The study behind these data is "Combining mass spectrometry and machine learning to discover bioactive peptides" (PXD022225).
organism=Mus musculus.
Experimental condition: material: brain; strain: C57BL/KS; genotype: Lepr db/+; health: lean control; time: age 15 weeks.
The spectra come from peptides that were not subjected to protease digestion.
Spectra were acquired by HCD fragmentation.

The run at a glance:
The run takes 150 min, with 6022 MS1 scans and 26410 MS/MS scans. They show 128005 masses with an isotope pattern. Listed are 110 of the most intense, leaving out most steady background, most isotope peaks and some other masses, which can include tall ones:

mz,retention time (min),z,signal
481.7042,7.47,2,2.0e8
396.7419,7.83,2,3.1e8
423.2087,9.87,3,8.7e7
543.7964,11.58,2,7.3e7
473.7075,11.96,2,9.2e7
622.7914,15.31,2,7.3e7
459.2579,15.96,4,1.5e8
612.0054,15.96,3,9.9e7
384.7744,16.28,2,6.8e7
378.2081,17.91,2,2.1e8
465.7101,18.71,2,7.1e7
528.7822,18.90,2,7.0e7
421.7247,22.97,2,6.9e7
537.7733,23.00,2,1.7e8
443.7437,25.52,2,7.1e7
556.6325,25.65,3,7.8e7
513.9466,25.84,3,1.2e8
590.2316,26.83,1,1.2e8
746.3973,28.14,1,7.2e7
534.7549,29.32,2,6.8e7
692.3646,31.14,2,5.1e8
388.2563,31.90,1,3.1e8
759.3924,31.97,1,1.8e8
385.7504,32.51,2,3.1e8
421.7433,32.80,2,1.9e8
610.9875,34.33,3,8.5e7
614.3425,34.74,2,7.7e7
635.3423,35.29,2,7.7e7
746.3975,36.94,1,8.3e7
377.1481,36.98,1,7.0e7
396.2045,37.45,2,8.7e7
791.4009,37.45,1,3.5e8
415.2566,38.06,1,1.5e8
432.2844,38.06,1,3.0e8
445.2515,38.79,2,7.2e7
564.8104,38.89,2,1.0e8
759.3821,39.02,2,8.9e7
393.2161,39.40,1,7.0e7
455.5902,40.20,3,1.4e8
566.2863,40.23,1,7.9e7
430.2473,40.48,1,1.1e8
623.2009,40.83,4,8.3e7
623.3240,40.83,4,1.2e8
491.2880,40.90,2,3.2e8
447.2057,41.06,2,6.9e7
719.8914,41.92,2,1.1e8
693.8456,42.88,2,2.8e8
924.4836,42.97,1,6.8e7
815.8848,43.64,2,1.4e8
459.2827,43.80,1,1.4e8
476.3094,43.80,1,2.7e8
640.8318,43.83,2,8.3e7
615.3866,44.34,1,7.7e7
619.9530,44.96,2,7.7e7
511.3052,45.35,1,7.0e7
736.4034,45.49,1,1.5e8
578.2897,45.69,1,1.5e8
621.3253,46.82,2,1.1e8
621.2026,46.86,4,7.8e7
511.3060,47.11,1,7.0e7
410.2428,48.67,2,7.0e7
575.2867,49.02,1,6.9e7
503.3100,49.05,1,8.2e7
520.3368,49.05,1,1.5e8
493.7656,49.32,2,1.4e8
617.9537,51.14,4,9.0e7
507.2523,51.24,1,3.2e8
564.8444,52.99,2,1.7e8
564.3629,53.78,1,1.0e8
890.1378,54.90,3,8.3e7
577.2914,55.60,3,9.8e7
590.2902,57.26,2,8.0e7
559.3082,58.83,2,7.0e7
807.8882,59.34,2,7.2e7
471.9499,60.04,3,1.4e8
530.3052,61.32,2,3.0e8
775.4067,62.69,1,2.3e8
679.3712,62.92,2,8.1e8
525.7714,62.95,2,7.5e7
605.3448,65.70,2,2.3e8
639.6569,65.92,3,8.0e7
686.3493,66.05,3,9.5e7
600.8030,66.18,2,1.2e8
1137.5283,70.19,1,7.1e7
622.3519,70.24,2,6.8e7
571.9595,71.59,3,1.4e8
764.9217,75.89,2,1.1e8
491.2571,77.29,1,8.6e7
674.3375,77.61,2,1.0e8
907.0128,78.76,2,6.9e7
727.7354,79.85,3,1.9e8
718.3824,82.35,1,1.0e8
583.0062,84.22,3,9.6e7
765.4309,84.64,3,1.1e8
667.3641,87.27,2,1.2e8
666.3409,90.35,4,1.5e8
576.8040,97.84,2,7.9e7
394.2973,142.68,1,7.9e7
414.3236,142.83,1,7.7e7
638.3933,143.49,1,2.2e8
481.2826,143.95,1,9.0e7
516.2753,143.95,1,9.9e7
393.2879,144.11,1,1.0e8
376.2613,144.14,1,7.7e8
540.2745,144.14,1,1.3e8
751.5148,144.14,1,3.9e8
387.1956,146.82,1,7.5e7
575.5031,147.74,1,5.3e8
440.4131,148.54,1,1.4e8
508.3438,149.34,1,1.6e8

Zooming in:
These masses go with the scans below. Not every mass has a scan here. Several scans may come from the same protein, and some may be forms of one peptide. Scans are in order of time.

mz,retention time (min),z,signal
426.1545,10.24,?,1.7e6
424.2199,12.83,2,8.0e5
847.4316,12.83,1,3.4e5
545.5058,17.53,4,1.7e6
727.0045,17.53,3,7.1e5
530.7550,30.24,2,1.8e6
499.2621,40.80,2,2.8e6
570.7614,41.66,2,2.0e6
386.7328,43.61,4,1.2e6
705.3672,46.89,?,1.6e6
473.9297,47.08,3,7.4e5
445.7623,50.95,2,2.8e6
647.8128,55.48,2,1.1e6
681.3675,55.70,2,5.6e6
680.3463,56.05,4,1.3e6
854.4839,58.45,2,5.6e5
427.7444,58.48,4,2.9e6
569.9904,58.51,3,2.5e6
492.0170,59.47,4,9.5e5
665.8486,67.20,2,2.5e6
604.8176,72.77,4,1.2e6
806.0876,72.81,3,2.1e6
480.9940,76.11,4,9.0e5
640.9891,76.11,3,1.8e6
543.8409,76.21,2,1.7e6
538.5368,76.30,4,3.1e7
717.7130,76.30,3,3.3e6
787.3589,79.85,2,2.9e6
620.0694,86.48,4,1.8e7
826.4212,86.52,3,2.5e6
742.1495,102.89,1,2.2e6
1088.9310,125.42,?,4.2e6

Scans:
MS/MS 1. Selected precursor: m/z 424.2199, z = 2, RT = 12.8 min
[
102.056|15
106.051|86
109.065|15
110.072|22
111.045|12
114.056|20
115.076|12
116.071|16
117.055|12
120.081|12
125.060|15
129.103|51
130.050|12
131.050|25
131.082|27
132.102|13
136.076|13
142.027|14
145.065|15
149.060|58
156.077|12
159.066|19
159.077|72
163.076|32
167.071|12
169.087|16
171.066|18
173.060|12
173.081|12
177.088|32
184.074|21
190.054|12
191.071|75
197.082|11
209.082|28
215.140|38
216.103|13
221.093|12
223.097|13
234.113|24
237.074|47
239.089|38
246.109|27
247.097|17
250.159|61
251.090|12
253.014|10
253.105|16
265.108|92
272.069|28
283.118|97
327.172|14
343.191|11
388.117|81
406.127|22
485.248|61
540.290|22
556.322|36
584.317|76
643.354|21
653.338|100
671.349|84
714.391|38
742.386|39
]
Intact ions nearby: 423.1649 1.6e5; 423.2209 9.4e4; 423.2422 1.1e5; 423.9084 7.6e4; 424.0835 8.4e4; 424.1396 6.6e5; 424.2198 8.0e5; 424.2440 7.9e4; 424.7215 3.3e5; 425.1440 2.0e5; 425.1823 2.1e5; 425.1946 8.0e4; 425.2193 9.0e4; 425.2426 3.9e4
Marked peaks: 106.051 (y1); 114.056 (b1); 159.077 (y2-H2O); 177.088 (y2); 246.109 (y3-H2O); 485.248 (b5); 556.322 (a6); 584.317 (b6); 643.354 (a7); 653.338 (b7-H2O); 671.349 (b7); 714.391 (a8); 742.386 (b8)
Candidates, best first:
* (+42.01)-AGRSAVSAS: almost certain, 99%

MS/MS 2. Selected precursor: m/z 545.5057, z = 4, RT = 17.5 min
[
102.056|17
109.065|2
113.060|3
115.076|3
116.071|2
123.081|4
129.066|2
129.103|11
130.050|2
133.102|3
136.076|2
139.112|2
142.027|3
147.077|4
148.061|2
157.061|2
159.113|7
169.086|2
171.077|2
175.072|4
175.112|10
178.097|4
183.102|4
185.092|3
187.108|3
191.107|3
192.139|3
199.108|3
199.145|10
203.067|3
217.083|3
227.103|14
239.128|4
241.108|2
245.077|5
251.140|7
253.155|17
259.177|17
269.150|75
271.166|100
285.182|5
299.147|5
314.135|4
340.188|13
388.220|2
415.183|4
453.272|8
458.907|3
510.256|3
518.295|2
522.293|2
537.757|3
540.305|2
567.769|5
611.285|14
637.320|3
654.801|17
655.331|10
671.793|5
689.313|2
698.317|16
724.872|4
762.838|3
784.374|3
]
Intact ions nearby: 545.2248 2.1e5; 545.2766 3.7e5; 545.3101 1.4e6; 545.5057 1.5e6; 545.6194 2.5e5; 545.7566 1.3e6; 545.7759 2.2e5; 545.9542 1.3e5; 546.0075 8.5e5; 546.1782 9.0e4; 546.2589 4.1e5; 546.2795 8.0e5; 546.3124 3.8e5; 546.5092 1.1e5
Marked peaks: 102.056 (imm E); 130.050 (y1-H2O); 148.061 (y1); 199.108 (a2); 227.103 (b2); 251.140 (y4-NH3^2); 340.188 (b3); 388.220 (y6^2); 453.272 (b4); 510.256 (y8^2); 518.295 (y4); 522.293 (b5-H2O); 540.305 (b5); 567.769 (y9^2); 611.285 (y10^2); 637.320 (b6-H2O); 654.801 (y11^2); 655.331 (b6); 689.313 (y12-H2O^2); 698.317 (y12^2); 762.838 (y13^2); 784.374 (b7)
Candidates, best first:
* PEILSDESSSDEDEKKNKE: almost certain, 99%

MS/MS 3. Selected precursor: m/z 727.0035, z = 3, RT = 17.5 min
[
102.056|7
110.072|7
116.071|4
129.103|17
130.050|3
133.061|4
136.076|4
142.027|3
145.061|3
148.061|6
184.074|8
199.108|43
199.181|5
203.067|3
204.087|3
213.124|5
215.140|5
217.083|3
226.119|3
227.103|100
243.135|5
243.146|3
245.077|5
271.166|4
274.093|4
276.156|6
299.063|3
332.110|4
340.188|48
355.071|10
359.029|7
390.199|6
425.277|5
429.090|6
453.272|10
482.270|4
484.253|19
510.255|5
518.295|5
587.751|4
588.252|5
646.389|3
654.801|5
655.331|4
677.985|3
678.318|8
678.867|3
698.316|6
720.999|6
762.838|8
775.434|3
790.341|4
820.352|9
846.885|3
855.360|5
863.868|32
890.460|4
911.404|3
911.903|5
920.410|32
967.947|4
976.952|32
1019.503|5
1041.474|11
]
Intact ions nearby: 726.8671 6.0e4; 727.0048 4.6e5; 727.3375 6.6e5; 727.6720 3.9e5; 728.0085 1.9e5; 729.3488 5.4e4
The same neutral mass as scan 2, in a different charge state and at about the same time. The peaks in common include that scan's b4, b6, y1, y4, y8^2, y11^2, y12^2 and y13^2.
Marked peaks: 102.056 (imm E); 130.050 (y1-H2O); 148.061 (y1); 199.108 (a2); 203.067 (SD internal); 215.140 (EI-CO internal); 217.083 (ES internal); 227.103 (b2); 243.135 (EI internal); 243.146 (KN internal); 245.077 (DE internal); 276.156 (y2); 332.110 (SDE internal); 340.188 (b3); 390.199 (y3); 425.277 (a4); 453.272 (b4); 510.255 (y8^2); 518.295 (y4); 646.389 (y5); 654.801 (y11^2); 655.331 (b6); 698.316 (y12^2); 720.999 (precursor-H2O^3); 762.838 (y13^2); 775.434 (y6); 820.352 (y14^2); 855.360 (y15-NH3^2); 863.868 (y15^2); 890.460 (y7); 911.404 (y16-H2O^2); 911.903 (y16-NH3^2); 920.410 (y16^2); 967.947 (y17-H2O^2); 976.952 (y17^2); 1019.503 (y8); 1041.474 (y18^2)
Candidates, best first:
* PEILSDESSSDEDEKKNKE: almost certain, 99%

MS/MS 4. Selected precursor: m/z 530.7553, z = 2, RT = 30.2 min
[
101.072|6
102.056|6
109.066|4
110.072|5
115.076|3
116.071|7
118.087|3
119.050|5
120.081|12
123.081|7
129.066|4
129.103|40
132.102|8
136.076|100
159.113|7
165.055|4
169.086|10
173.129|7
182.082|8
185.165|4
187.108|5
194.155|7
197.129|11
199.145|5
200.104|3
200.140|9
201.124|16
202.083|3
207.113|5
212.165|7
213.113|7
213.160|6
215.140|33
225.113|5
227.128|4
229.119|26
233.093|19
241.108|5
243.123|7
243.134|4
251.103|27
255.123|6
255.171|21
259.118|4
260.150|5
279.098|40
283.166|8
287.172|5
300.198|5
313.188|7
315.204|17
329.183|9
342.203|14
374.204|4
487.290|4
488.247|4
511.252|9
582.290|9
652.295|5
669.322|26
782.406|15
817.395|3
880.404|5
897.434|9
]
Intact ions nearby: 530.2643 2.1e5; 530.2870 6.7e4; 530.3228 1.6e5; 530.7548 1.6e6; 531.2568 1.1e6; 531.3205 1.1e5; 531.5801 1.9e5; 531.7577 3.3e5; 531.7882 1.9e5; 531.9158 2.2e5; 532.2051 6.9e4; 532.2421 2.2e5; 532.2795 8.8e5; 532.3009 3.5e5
Marked peaks: 136.076 (imm Y); 182.082 (y1); 251.103 (a2); 279.098 (b2); 287.172 (SAK internal); 374.204 (SAKS internal); 511.252 (y4); 582.290 (y5); 652.295 (y6-NH3); 669.322 (y6); 782.406 (y7); 880.404 (y8-NH3); 897.434 (y8)
Candidates, best first:
* YDISAKSNY: almost certain, 99%

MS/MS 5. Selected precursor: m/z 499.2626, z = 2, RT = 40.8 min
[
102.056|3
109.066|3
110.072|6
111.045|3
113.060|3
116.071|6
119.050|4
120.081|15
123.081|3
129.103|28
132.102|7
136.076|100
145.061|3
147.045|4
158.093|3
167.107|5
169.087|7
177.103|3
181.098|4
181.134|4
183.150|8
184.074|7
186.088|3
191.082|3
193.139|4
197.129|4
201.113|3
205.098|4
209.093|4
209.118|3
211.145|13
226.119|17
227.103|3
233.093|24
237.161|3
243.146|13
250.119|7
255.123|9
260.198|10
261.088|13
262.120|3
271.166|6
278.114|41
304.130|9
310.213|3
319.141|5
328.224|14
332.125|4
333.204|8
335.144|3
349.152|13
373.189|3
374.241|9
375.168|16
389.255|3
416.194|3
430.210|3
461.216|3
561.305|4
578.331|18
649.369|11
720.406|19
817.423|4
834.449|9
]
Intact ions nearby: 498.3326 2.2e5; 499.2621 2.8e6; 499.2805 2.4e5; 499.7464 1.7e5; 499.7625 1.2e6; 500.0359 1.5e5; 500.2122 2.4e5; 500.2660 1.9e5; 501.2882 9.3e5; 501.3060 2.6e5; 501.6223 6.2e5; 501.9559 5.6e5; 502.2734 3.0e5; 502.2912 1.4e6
Marked peaks: 120.081 (imm F); 132.102 (y1); 136.076 (imm Y); 158.093 (NA-CO internal); 177.103 (GF-CO internal); 186.088 (NA internal); 205.098 (GF internal); 243.146 (NK internal); 250.119 (a2); 260.198 (y2); 261.088 (b2-NH3); 262.120 (FN internal); 278.114 (b2); 319.141 (GFN internal); 332.125 (b3-NH3); 349.152 (b3); 374.241 (y3); 561.305 (y5-NH3); 578.331 (y5); 649.369 (y6); 720.406 (y7); 817.423 (y8-NH3); 834.449 (y8)
Candidates, best first:
* YNAAGFNKL: almost certain, 99%

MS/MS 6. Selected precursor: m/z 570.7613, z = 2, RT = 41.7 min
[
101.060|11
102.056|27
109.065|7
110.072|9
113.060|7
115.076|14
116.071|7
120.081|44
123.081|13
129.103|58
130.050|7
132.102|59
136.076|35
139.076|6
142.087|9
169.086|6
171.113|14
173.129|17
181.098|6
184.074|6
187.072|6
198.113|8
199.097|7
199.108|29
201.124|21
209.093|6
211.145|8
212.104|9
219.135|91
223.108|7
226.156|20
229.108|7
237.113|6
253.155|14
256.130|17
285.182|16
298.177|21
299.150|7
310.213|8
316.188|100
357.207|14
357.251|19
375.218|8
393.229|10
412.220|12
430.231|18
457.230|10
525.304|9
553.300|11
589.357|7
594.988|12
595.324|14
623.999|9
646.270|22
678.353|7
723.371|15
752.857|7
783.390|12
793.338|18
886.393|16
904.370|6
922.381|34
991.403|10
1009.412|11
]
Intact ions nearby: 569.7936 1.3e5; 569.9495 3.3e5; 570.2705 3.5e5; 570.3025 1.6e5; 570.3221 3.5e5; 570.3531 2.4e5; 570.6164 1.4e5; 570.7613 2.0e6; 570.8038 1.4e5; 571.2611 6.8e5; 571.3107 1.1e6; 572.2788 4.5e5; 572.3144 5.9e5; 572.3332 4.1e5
Marked peaks: 102.056 (imm E); 120.081 (imm F); 132.102 (y1); 199.108 (b2-NH3); 201.124 (y2-H2O); 219.135 (y2); 256.130 (b3-NH3); 646.270 (b6); 793.338 (b7); 904.370 (b8-H2O); 922.381 (b8); 991.403 (b9-H2O); 1009.412 (b9)
Candidates, best first:
* KSGEEDFESL: highly likely, 90%

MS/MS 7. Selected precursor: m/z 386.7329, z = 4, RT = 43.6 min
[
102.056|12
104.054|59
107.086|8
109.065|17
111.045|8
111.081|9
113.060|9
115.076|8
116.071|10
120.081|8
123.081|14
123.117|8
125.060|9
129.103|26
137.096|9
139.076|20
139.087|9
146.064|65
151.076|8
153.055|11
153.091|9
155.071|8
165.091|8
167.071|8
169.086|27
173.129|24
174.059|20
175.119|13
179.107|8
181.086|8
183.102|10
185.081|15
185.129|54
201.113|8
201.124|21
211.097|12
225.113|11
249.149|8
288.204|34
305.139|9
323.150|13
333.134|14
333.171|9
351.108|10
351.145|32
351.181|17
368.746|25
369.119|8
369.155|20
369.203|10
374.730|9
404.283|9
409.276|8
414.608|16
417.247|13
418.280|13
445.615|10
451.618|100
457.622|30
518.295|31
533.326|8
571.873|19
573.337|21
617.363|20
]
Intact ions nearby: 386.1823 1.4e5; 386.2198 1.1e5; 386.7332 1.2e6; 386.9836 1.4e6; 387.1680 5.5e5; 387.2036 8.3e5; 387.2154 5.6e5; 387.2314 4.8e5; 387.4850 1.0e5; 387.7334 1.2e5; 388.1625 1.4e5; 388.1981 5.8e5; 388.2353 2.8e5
Marked peaks: 102.056 (imm E); 104.054 (imm M); 146.064 (a1); 174.059 (b1); 175.119 (y1); 288.204 (y2); 414.608 (y10^3); 417.247 (y3); 457.622 (y11^3); 518.295 (y4); 571.873 (y9^2); 617.363 (y5)
Candidates, best first:
* (+42.01)-MEVKRLKVTELR: almost certain, 99%

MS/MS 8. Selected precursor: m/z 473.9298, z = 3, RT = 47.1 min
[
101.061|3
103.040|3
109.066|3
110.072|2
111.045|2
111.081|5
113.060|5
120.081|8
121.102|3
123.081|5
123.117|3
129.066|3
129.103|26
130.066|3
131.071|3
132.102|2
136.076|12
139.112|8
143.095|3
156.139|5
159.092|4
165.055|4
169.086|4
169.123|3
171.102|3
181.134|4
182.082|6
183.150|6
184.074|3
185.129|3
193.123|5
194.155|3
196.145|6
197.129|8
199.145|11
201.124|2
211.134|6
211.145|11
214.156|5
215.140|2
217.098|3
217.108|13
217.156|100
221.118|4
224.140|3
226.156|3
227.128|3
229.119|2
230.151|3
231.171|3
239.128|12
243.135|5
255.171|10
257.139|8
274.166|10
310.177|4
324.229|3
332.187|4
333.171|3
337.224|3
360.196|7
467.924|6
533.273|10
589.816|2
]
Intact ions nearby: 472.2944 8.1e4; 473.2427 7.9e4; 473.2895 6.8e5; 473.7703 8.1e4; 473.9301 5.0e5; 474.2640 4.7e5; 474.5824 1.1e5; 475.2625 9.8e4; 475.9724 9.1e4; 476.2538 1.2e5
Marked peaks: 136.076 (imm Y); 159.092 (imm W); 182.082 (y1); 214.156 (a2); 224.140 (b2-H2O); 310.177 (y2); 337.224 (b3-H2O); 467.924 (precursor-H2O^3); 533.273 (y8^2); 589.816 (y9^2)
Candidates, best first:
* QILPKDQWTKY: highly likely, 90%

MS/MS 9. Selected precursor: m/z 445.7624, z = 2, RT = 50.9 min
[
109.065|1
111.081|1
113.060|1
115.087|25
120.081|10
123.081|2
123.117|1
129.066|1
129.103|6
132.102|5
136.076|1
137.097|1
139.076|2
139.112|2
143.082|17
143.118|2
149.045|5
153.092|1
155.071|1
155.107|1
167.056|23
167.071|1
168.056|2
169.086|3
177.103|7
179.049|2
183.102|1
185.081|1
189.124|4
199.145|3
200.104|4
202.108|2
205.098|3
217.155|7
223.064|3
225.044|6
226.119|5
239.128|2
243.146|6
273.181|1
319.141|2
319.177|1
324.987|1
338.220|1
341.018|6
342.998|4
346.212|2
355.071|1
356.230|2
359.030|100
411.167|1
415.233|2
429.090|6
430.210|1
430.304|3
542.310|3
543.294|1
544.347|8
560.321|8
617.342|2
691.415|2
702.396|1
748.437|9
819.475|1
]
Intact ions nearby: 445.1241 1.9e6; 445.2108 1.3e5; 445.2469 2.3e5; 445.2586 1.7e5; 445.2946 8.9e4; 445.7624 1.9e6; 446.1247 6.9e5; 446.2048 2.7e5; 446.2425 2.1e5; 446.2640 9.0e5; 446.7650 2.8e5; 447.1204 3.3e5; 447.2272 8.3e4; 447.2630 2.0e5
Marked peaks: 115.087 (a2); 120.081 (imm F); 132.102 (y1); 143.082 (b2); 189.124 (y2); 200.104 (b3); 319.141 (GFN internal); 346.212 (y6^2); 356.230 (NKL internal); 430.304 (y4); 544.347 (y5); 691.415 (y6); 702.396 (b7); 748.437 (y7); 819.475 (y8)
Candidates, best first:
* AAGFNKLGL: almost certain, 99%

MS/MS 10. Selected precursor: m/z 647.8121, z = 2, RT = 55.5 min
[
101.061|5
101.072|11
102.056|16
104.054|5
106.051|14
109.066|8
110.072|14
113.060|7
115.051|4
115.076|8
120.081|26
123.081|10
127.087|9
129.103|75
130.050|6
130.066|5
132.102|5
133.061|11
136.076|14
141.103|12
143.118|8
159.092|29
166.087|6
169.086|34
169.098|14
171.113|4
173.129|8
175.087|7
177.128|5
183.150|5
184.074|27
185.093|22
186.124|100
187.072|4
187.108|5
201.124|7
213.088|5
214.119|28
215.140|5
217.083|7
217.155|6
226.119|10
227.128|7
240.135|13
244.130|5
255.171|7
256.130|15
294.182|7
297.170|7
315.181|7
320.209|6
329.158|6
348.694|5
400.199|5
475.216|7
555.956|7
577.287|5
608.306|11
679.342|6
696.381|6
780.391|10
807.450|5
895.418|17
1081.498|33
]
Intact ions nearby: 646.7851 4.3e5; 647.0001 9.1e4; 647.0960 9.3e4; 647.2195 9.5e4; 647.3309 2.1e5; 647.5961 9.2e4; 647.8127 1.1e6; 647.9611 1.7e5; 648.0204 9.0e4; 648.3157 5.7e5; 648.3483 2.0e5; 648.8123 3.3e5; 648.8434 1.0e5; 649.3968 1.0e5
Marked peaks: 101.072 (imm Q); 102.056 (imm E); 120.081 (imm F); 159.092 (imm W); 166.087 (y1); 186.124 (a2); 214.119 (b2); 294.182 (y2); 400.199 (b3); 608.306 (y5); 679.342 (y6); 780.391 (y7); 895.418 (y8); 1081.498 (y9)
Candidates, best first:
* NVWDTAGQEKF: almost certain, 99%

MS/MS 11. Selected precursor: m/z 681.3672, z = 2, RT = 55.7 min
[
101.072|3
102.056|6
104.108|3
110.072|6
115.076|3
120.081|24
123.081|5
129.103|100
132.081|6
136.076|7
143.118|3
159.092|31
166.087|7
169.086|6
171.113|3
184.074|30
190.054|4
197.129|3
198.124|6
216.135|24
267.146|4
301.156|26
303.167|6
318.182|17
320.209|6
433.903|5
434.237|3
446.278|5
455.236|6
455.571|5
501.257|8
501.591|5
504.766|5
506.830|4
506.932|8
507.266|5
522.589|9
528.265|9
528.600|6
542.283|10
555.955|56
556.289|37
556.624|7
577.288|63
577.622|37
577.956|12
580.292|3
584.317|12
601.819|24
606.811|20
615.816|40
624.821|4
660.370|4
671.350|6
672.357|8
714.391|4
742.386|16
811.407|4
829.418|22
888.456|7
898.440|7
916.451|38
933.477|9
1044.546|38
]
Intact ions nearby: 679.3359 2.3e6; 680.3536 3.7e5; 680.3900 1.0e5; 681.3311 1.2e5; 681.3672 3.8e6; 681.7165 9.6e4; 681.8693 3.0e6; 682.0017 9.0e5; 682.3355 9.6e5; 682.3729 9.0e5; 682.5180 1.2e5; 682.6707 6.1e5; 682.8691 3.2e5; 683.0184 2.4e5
Relative to scan 1, this peptide measures about 514.29 Da heavier. The peaks in common include that scan's b6, b7 and b8.
Marked peaks: 159.092 (imm W); 303.167 (SSK internal); 318.182 (y2); 446.278 (y3); 584.317 (b6); 606.811 (b12-H2O^2); 615.816 (b12^2); 671.350 (b7); 672.357 (precursor-H2O^2); 714.391 (a8); 742.386 (b8); 811.407 (b9-H2O); 829.418 (b9); 888.456 (a10); 898.440 (b10-H2O); 916.451 (b10); 1044.546 (b11)
Candidates, best first:
* (+42.01)-AGRSAVSASSKWL: almost certain, 99%

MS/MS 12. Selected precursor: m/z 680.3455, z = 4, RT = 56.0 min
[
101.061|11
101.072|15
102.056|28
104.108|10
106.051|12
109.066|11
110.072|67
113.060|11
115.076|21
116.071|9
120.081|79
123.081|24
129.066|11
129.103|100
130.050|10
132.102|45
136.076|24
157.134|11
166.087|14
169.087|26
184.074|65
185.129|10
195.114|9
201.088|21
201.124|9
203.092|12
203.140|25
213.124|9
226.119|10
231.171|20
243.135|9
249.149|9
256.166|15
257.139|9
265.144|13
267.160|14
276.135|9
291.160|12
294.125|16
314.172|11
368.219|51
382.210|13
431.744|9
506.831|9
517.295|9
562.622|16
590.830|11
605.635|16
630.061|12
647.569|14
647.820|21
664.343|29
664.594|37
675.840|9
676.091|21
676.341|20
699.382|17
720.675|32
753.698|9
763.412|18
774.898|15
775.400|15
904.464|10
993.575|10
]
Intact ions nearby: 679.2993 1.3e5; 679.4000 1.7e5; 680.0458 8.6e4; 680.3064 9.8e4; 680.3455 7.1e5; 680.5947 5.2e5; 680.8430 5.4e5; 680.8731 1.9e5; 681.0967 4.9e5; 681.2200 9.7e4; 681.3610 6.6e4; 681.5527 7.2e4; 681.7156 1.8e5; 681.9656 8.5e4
Marked peaks: 101.072 (a2); 102.056 (imm E); 110.072 (imm H); 120.081 (imm F); 129.066 (b2); 132.102 (y1); 185.129 (y2-H2O); 203.140 (y2); 276.135 (b3); 314.172 (y3-H2O); 562.622 (b15^3); 605.635 (b16^3); 664.343 (precursor-CH4SO^4); 664.594 (precursor-CH4SO^4 iso1); 675.840 (precursor-H2O^4); 676.091 (precursor-NH3^4); 676.341 (precursor-NH3^4 iso1); 720.675 (b19^3); 753.698 (b20^3); 774.898 (b14^2); 775.400 (b14^2 iso1); 904.464 (y8)
Candidates, best first:
* AGFNKLGLM(+15.99)RDDTLHETEDVKEAI: highly likely, 90%

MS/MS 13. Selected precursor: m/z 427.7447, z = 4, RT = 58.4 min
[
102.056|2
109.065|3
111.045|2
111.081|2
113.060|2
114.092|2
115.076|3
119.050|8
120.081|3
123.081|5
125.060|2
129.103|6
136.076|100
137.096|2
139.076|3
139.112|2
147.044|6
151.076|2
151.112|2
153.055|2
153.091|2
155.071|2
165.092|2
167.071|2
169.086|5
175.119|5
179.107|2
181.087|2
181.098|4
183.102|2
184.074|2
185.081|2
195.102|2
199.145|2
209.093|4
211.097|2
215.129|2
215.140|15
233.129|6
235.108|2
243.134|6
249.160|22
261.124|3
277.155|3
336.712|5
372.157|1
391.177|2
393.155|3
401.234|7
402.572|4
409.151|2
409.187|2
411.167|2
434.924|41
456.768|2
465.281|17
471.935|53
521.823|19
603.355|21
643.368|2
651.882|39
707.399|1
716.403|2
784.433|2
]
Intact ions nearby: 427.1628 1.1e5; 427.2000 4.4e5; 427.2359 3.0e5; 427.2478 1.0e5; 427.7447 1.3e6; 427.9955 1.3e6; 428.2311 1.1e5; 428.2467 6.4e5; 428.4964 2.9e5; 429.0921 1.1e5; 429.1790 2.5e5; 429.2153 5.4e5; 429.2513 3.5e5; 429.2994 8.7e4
Marked peaks: 102.056 (imm E); 136.076 (imm Y); 175.119 (y1); 215.140 (LE-CO internal); 233.129 (PY-CO internal); 243.134 (LE internal); 249.160 (a2); 261.124 (PY internal); 277.155 (b2); 336.712 (y5^2); 401.234 (y6^2); 402.572 (y9^3); 434.924 (y10^3); 456.768 (y7-NH3^2); 465.281 (y7^2); 521.823 (y8^2); 603.355 (y9^2); 643.368 (y10-NH3^2); 651.882 (y10^2); 707.399 (y11-H2O^2); 716.403 (y11^2); 784.433 (y6-NH3)
Candidates, best first:
* YLEPYLKEVIRER: almost certain, 99%

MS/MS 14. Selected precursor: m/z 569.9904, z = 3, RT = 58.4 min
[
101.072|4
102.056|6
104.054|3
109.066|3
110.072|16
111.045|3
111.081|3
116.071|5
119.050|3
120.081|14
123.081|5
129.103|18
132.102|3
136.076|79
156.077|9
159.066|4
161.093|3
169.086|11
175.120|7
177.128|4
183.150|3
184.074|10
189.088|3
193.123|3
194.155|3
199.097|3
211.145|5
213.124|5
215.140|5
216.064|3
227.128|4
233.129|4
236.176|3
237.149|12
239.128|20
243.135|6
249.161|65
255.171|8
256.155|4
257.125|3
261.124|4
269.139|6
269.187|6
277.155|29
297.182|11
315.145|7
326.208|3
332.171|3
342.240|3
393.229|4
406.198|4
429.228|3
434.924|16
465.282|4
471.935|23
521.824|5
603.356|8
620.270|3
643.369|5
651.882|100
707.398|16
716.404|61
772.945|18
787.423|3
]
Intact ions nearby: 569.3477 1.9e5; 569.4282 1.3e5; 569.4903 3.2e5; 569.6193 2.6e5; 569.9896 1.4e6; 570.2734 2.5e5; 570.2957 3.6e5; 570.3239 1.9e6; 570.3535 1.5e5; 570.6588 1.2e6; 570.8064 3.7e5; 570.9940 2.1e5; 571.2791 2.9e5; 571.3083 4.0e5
The same neutral mass as scan 13, at another charge and at about the same time. The peaks in common include that scan's b2, y1, y7^2, y8^2, y9^2, y10^2, y10^3 and y11^2.
Marked peaks: 102.056 (imm E); 136.076 (imm Y); 175.120 (y1); 215.140 (LE-CO internal); 233.129 (PY-CO internal); 243.135 (LE internal); 249.161 (a2); 261.124 (PY internal); 277.155 (b2); 406.198 (b3); 434.924 (y10^3); 465.282 (y7^2); 521.824 (y8^2); 603.356 (y9^2); 643.369 (y10-NH3^2); 651.882 (y10^2); 707.398 (y11-H2O^2); 716.404 (y11^2); 772.945 (y12^2)
Candidates, best first:
* YLEPYLKEVIRER: almost certain, 99%

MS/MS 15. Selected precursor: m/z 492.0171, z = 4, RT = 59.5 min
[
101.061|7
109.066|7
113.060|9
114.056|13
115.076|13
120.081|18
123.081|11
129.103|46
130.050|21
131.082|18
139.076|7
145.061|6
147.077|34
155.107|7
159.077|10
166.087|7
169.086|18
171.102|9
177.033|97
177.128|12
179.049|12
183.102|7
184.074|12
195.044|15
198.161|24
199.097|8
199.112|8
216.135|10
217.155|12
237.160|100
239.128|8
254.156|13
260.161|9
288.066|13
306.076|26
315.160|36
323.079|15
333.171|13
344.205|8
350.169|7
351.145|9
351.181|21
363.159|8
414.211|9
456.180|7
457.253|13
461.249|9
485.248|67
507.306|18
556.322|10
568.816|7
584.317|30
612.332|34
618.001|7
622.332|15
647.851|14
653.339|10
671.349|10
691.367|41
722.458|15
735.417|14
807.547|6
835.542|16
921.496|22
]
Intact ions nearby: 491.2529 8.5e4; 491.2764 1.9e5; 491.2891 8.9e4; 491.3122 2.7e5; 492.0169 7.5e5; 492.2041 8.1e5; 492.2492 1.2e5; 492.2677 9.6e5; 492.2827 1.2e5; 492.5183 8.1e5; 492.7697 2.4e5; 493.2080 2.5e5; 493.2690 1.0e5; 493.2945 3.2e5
Against scan 11, this peptide measures about 603.32 Da heavier. Recurring here: that scan's b6 and b7. Shifted by that mass: scan 11's y2 to 921.496 (y7 here).
Marked peaks: 114.056 (b1); 120.081 (imm F); 129.103 (y1-H2O); 199.097 (b4-NH3^2); 254.156 (y4^2); 414.211 (b4); 457.253 (a5); 461.249 (y7^2); 485.248 (b5); 507.306 (y4); 556.322 (a6); 568.816 (y9^2); 584.317 (b6); 612.332 (y10^2); 618.001 (y17^3); 622.332 (y5); 647.851 (y11^2); 653.339 (b7-H2O); 671.349 (b7); 691.367 (y12^2); 735.417 (y6); 921.496 (y7)
Candidates, best first:
* (+42.01)-AGRSAVSASSKWLDGFRK: almost certain, 99%

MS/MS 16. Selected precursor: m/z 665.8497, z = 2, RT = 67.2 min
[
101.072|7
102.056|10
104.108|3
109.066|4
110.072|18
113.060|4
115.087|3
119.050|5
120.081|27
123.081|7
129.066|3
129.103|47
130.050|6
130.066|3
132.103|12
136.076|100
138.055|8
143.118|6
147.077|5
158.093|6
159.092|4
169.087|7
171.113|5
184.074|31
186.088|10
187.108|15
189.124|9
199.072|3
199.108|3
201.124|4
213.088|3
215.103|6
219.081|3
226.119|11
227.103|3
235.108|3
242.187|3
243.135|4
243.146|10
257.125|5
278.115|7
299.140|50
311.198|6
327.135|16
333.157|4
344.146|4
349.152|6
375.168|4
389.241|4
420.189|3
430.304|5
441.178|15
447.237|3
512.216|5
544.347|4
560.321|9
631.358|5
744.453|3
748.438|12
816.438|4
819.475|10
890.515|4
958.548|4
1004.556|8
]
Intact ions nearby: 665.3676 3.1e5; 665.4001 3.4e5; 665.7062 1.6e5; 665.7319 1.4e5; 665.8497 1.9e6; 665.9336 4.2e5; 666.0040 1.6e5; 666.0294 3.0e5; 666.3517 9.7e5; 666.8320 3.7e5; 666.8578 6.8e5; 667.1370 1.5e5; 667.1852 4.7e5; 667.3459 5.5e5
Compared with scan 9, this peptide measures about 440.17 Da heavier. The peaks in common include that scan's y1, y2, y4, y5, y7 and y8.
Marked peaks: 101.072 (AG-CO internal); 120.081 (imm F); 129.066 (AG internal); 132.103 (y1); 136.076 (imm Y); 158.093 (NA-CO internal); 171.113 (y2-H2O); 186.088 (NA internal); 189.124 (y2); 242.187 (KL internal); 243.146 (NK internal); 257.125 (NAA internal); 278.115 (YN internal); 299.140 (a2); 327.135 (b2); 349.152 (YNA internal); 420.189 (YNAA internal); 430.304 (y4); 441.178 (b3); 447.237 (GFNK internal); 512.216 (b4); 544.347 (y5); 748.438 (y7); 819.475 (y8); 890.515 (y9); 1004.556 (y10)
Candidates, best first:
* YYNAAGFNKLGL: almost certain, 99%

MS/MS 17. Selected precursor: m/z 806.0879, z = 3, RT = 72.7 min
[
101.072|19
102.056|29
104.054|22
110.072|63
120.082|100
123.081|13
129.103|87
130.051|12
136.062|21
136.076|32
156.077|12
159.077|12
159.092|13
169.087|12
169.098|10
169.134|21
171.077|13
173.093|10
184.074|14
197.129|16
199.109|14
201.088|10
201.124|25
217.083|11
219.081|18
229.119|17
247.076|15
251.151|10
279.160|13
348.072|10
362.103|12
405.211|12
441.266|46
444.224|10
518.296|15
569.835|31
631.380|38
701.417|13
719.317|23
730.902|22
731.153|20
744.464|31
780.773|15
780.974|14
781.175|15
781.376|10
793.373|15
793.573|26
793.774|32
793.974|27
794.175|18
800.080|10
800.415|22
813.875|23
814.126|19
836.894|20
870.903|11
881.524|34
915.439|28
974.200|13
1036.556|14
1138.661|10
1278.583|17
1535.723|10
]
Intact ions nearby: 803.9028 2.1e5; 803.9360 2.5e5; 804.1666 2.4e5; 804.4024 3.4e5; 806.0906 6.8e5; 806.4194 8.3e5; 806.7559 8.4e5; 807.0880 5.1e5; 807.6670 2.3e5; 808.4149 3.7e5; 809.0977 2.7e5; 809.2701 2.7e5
Marked peaks: 102.056 (imm E); 104.054 (imm M); 110.072 (imm H); 120.082 (imm F); 130.051 (y1-H2O); 159.077 (TG internal); 169.134 (PV-CO internal); 197.129 (PV internal); 217.083 (TD internal); 219.081 (MS internal); 251.151 (IH internal); 405.211 (y3); 441.266 (y7^2); 444.224 (b4); 518.296 (y4); 569.835 (y10^2); 631.380 (y5); 719.317 (b7); 744.464 (y6); 800.080 (precursor-H2O^3); 800.415 (precursor-NH3^3); 836.894 (b16^2); 881.524 (y7); 915.439 (b9); 1138.661 (y10); 1278.583 (b12); 1535.723 (b15)
Candidates, best first:
* RTGEMSGPVFTDSGIHIILRTE: highly likely, 90%

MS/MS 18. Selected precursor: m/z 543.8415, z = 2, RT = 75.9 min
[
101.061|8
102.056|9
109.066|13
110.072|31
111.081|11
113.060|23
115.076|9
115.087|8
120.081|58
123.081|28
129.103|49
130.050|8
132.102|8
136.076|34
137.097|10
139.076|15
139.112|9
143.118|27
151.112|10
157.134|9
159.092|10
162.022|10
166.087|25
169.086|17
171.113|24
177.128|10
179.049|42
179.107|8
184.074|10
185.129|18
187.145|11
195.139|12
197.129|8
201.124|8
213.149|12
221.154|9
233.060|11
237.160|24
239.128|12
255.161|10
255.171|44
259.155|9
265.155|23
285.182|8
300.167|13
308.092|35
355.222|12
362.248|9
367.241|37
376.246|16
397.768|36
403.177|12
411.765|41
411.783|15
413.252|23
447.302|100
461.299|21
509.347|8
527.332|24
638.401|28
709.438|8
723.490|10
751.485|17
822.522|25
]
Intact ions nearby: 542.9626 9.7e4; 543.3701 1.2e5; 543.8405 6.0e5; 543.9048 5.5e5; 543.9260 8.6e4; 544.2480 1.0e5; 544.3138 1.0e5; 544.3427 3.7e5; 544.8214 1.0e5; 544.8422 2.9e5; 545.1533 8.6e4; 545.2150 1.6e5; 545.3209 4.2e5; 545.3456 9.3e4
Marked peaks: 120.081 (imm F); 166.087 (y1); 265.155 (y2); 300.167 (b2); 367.241 (b6-H2O^2); 376.246 (b6^2); 411.765 (b7^2); 413.252 (b3); 461.299 (b8^2); 509.347 (PKLAV internal); 638.401 (b5); 723.490 (a6); 751.485 (b6); 822.522 (b7)
Candidates, best first:
* (+42.01)-TRLPKLAVF: almost certain, 99%

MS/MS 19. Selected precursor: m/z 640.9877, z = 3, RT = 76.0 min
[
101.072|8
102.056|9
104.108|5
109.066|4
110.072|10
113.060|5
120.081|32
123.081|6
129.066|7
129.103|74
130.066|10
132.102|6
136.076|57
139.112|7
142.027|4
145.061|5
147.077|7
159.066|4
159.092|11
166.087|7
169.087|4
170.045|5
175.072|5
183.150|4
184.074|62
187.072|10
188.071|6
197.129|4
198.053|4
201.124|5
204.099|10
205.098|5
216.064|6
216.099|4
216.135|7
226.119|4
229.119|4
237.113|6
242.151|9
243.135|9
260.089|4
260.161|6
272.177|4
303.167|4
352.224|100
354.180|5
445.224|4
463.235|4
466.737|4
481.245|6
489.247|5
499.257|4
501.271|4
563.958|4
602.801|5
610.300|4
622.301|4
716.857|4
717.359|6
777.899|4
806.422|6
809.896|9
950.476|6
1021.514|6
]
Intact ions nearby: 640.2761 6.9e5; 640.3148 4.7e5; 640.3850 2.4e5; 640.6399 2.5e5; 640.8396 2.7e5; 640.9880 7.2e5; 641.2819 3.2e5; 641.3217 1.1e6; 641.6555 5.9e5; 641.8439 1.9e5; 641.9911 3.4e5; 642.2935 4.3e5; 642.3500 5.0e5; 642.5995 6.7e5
Marked peaks: 120.081 (imm F); 136.076 (imm Y); 147.077 (a2); 159.092 (imm W); 175.072 (b2); 187.072 (y2-NH3); 204.099 (y2); 303.167 (b3); 489.247 (b4); 602.801 (y9^2); 716.857 (y11^2); 717.359 (b6); 777.899 (b12^2); 809.896 (y12^2)
Candidates, best first:
* SSKWLDGFRKWYYNA: highly likely, 90%

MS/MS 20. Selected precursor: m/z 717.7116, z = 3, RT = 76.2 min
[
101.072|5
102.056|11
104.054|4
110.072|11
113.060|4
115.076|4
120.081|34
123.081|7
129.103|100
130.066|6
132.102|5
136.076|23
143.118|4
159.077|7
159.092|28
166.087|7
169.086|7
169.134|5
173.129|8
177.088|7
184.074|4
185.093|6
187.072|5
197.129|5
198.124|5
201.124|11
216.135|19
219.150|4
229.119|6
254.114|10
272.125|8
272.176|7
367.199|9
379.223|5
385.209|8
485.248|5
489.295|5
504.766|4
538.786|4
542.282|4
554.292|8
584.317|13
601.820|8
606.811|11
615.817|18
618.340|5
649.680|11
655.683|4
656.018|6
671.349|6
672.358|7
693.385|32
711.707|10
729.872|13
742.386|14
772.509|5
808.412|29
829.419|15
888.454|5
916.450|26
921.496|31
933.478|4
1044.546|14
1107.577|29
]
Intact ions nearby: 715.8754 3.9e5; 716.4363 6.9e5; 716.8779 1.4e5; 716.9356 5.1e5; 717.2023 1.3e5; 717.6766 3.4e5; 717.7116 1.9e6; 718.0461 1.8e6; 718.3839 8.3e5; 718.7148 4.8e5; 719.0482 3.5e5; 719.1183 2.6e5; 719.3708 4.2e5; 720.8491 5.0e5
Relative to scan 15, the neutral mass is about 186.07 Da heavier. Recurring here: that scan's b5, b6 and b7. Shifted by that mass, divided by the ion's charge: that scan's y4 to 693.385 (y5 here), y5 to 808.412 (y6 here), y6 to 921.496 (y7 here), y7 to 1107.577 (y8 here), y7^2 to 554.292 (y8^2 here).
Marked peaks: 120.081 (imm F); 159.077 (SA internal); 159.092 (imm W); 198.124 (SK-H2O internal); 201.124 (LD-CO internal); 216.135 (SK internal); 229.119 (LD internal); 485.248 (b5); 489.295 (y3); 554.292 (y8^2); 584.317 (b6); 606.811 (b12-H2O^2); 615.817 (b12^2); 618.340 (y9^2); 671.349 (b7); 672.358 (b13^2); 693.385 (y5); 711.707 (precursor-H2O^3); 729.872 (b14^2); 742.386 (b8); 808.412 (y6); 829.419 (b9); 888.454 (a10); 916.450 (b10); 921.496 (y7); 1044.546 (b11); 1107.577 (y8)
Candidates, best first:
* (+42.01)-AGRSAVSASSKWLDGFRKW: almost certain, 99%

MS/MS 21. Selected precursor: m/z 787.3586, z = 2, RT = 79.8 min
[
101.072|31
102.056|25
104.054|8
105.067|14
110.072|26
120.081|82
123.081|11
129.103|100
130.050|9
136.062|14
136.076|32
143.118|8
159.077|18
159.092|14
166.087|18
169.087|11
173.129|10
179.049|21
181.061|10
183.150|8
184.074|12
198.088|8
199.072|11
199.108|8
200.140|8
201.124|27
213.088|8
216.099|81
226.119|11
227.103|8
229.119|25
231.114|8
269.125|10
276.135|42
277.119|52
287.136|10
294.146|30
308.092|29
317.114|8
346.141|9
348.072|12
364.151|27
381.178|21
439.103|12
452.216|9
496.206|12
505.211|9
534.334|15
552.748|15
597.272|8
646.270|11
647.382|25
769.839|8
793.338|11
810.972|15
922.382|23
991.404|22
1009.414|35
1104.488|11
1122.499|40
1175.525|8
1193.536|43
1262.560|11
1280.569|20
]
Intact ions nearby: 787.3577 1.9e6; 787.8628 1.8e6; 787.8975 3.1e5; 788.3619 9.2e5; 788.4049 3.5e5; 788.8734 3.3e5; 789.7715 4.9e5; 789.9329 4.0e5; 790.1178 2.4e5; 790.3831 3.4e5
Relative to scan 6, this peptide measures about 433.19 Da heavier. The peaks in common include that scan's b6, b7, b8 and b9.
Marked peaks: 101.072 (imm Q); 102.056 (imm E); 120.081 (imm F); 159.077 (AS internal); 166.087 (y1); 173.129 (SL-CO internal); 198.088 (SQ-H2O internal); 199.108 (b2-NH3); 201.124 (SL internal); 216.099 (SQ internal); 269.125 (ASQ-H2O internal); 276.135 (y2-H2O); 277.119 (y2-NH3); 287.136 (ASQ internal); 294.146 (y2); 364.151 (y3-NH3); 381.178 (y3); 452.216 (y4); 496.206 (b9-H2O^2); 505.211 (b9^2); 552.748 (b10-H2O^2); 597.272 (b11^2); 646.270 (b6); 793.338 (b7); 922.382 (b8); 991.404 (b9-H2O); 1009.414 (b9); 1104.488 (b10-H2O); 1122.499 (b10); 1175.525 (b11-H2O); 1193.536 (b11); 1262.560 (b12-H2O); 1280.569 (b12)
Candidates, best first:
* KSGEEDFESLASQF: almost certain, 99%

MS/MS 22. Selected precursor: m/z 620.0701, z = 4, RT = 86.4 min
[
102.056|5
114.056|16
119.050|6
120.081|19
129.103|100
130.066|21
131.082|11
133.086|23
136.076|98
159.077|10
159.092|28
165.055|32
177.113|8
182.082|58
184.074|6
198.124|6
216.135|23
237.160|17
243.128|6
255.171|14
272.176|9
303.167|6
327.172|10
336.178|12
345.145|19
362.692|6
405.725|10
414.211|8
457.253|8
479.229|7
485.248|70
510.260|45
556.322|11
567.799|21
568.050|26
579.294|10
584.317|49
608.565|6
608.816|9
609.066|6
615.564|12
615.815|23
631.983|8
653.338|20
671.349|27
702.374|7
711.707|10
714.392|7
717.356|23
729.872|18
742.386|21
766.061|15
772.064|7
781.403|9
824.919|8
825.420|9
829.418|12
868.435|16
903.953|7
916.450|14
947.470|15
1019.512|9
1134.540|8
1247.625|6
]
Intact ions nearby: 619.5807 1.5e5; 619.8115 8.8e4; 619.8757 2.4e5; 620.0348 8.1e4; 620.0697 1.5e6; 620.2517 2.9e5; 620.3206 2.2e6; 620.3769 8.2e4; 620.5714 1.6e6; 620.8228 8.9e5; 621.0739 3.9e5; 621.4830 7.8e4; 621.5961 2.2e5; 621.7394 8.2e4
Against scan 20, the neutral mass is about 326.14 Da heavier. Recurring here: that scan's b5, b6, b7, b8, b9, b10, b12^2 and b14^2. Shifted by that mass, divided by the ion's charge: that scan's y5 to 1019.512 (y7 here), y6 to 1134.540 (y8 here), y7 to 1247.625 (y9 here), y8^2 to 717.356 (y10^2 here), y9^2 to 781.403 (y11^2 here).
Marked peaks: 114.056 (b1); 120.081 (imm F); 131.082 (SA-CO internal); 136.076 (imm Y); 159.077 (SA internal); 159.092 (imm W); 182.082 (y1); 198.124 (SK-H2O internal); 216.135 (SK internal); 243.128 (b5^2); 303.167 (SSK internal); 336.178 (b7^2); 345.145 (y2); 362.692 (b8-H2O^2); 414.211 (b4); 457.253 (a5); 485.248 (b5); 510.260 (y7^2); 556.322 (a6); 579.294 (y13^3); 584.317 (b6); 615.564 (precursor-H2O^4); 615.815 (b12^2); 631.983 (y15^3); 653.338 (b7-H2O); 671.349 (b7); 711.707 (b19^3); 714.392 (a8); 717.356 (y10^2); 729.872 (b14^2); 742.386 (b8); 766.061 (b20^3); 781.403 (y11^2); 824.919 (y12^2); 825.420 (y12^2 iso1); 829.418 (b9); 868.435 (y13^2); 903.953 (y14^2); 916.450 (b10); 947.470 (y15^2); 1019.512 (y7); 1134.540 (y8); 1247.625 (y9)
Candidates, best first:
* (+42.01)-AGRSAVSASSKWLDGFRKWYY: almost certain, 99%

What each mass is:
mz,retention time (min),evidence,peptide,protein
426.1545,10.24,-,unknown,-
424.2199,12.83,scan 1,(+42.01)-AGRSAVSAS,Uqcrb
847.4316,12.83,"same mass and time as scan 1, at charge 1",(+42.01)-AGRSAVSAS,Uqcrb
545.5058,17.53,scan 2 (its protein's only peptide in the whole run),PEILSDESSSDEDEKKNKE,Dek (rests on one peptide)
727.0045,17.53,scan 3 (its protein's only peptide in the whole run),PEILSDESSSDEDEKKNKE,Dek (rests on one peptide)
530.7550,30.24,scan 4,YDISAKSNY,Ran
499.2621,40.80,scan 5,YNAAGFNKL,Uqcrb
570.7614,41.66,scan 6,KSGEEDFESL,Pin1
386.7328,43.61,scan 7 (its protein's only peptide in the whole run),(+42.01)-MEVKRLKVTELR,Hnrnpul2 (rests on one peptide)
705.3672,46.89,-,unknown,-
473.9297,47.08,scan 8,QILPKDQWTKY,Uqcrb
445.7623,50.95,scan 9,AAGFNKLGL,Uqcrb
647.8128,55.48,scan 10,NVWDTAGQEKF,Ran (or a close relative)
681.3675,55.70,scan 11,(+42.01)-AGRSAVSASSKWL,Uqcrb
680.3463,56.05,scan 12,AGFNKLGLM(+15.99)RDDTLHETEDVKEAI,Uqcrb
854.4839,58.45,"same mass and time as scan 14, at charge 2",YLEPYLKEVIRER,Uqcrb
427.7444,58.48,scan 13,YLEPYLKEVIRER,Uqcrb
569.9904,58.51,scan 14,YLEPYLKEVIRER,Uqcrb
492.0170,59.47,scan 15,(+42.01)-AGRSAVSASSKWLDGFRK,Uqcrb
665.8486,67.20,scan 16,YYNAAGFNKLGL,Uqcrb
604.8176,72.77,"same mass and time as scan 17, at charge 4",RTGEMSGPVFTDSGIHIILRTE,Pin1
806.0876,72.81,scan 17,RTGEMSGPVFTDSGIHIILRTE,Pin1
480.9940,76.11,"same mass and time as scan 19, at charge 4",SSKWLDGFRKWYYNA,Uqcrb
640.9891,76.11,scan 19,SSKWLDGFRKWYYNA,Uqcrb
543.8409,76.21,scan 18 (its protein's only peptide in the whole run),(+42.01)-TRLPKLAVF,Mdp1 (rests on one peptide)
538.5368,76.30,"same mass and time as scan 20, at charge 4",(+42.01)-AGRSAVSASSKWLDGFRKW,Uqcrb
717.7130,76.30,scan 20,(+42.01)-AGRSAVSASSKWLDGFRKW,Uqcrb
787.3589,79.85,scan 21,KSGEEDFESLASQF,Pin1
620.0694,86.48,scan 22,(+42.01)-AGRSAVSASSKWLDGFRKWYY,Uqcrb
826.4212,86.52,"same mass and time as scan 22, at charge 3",(+42.01)-AGRSAVSASSKWLDGFRKWYY,Uqcrb
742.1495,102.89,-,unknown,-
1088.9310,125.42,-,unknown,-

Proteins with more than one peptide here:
- Scans 1, 5, 8, 9, 11, 12, 13, 14, 15, 16, 19, 20 and 22: 12 peptides of Cytochrome b-c1 complex subunit 7 (Uqcrb, Q9D855). These scans cover residues 2-48, 74-84 and 90-102 of its 111 residues.
- Scans 4 and 10: 2 peptides of GTP-binding nuclear protein Ran (Ran, P62827). These scans cover residues 62-72 and 147-155 of its 216 residues. 1 of the peptides could also come from a close relative.
- Scans 6, 17 and 21: 3 peptides of Peptidyl-prolyl cis-trans isomerase NIMA-interacting 1 (Pin1, Q9QUR7). These scans cover residues 99-112 and 144-165 of its 165 residues.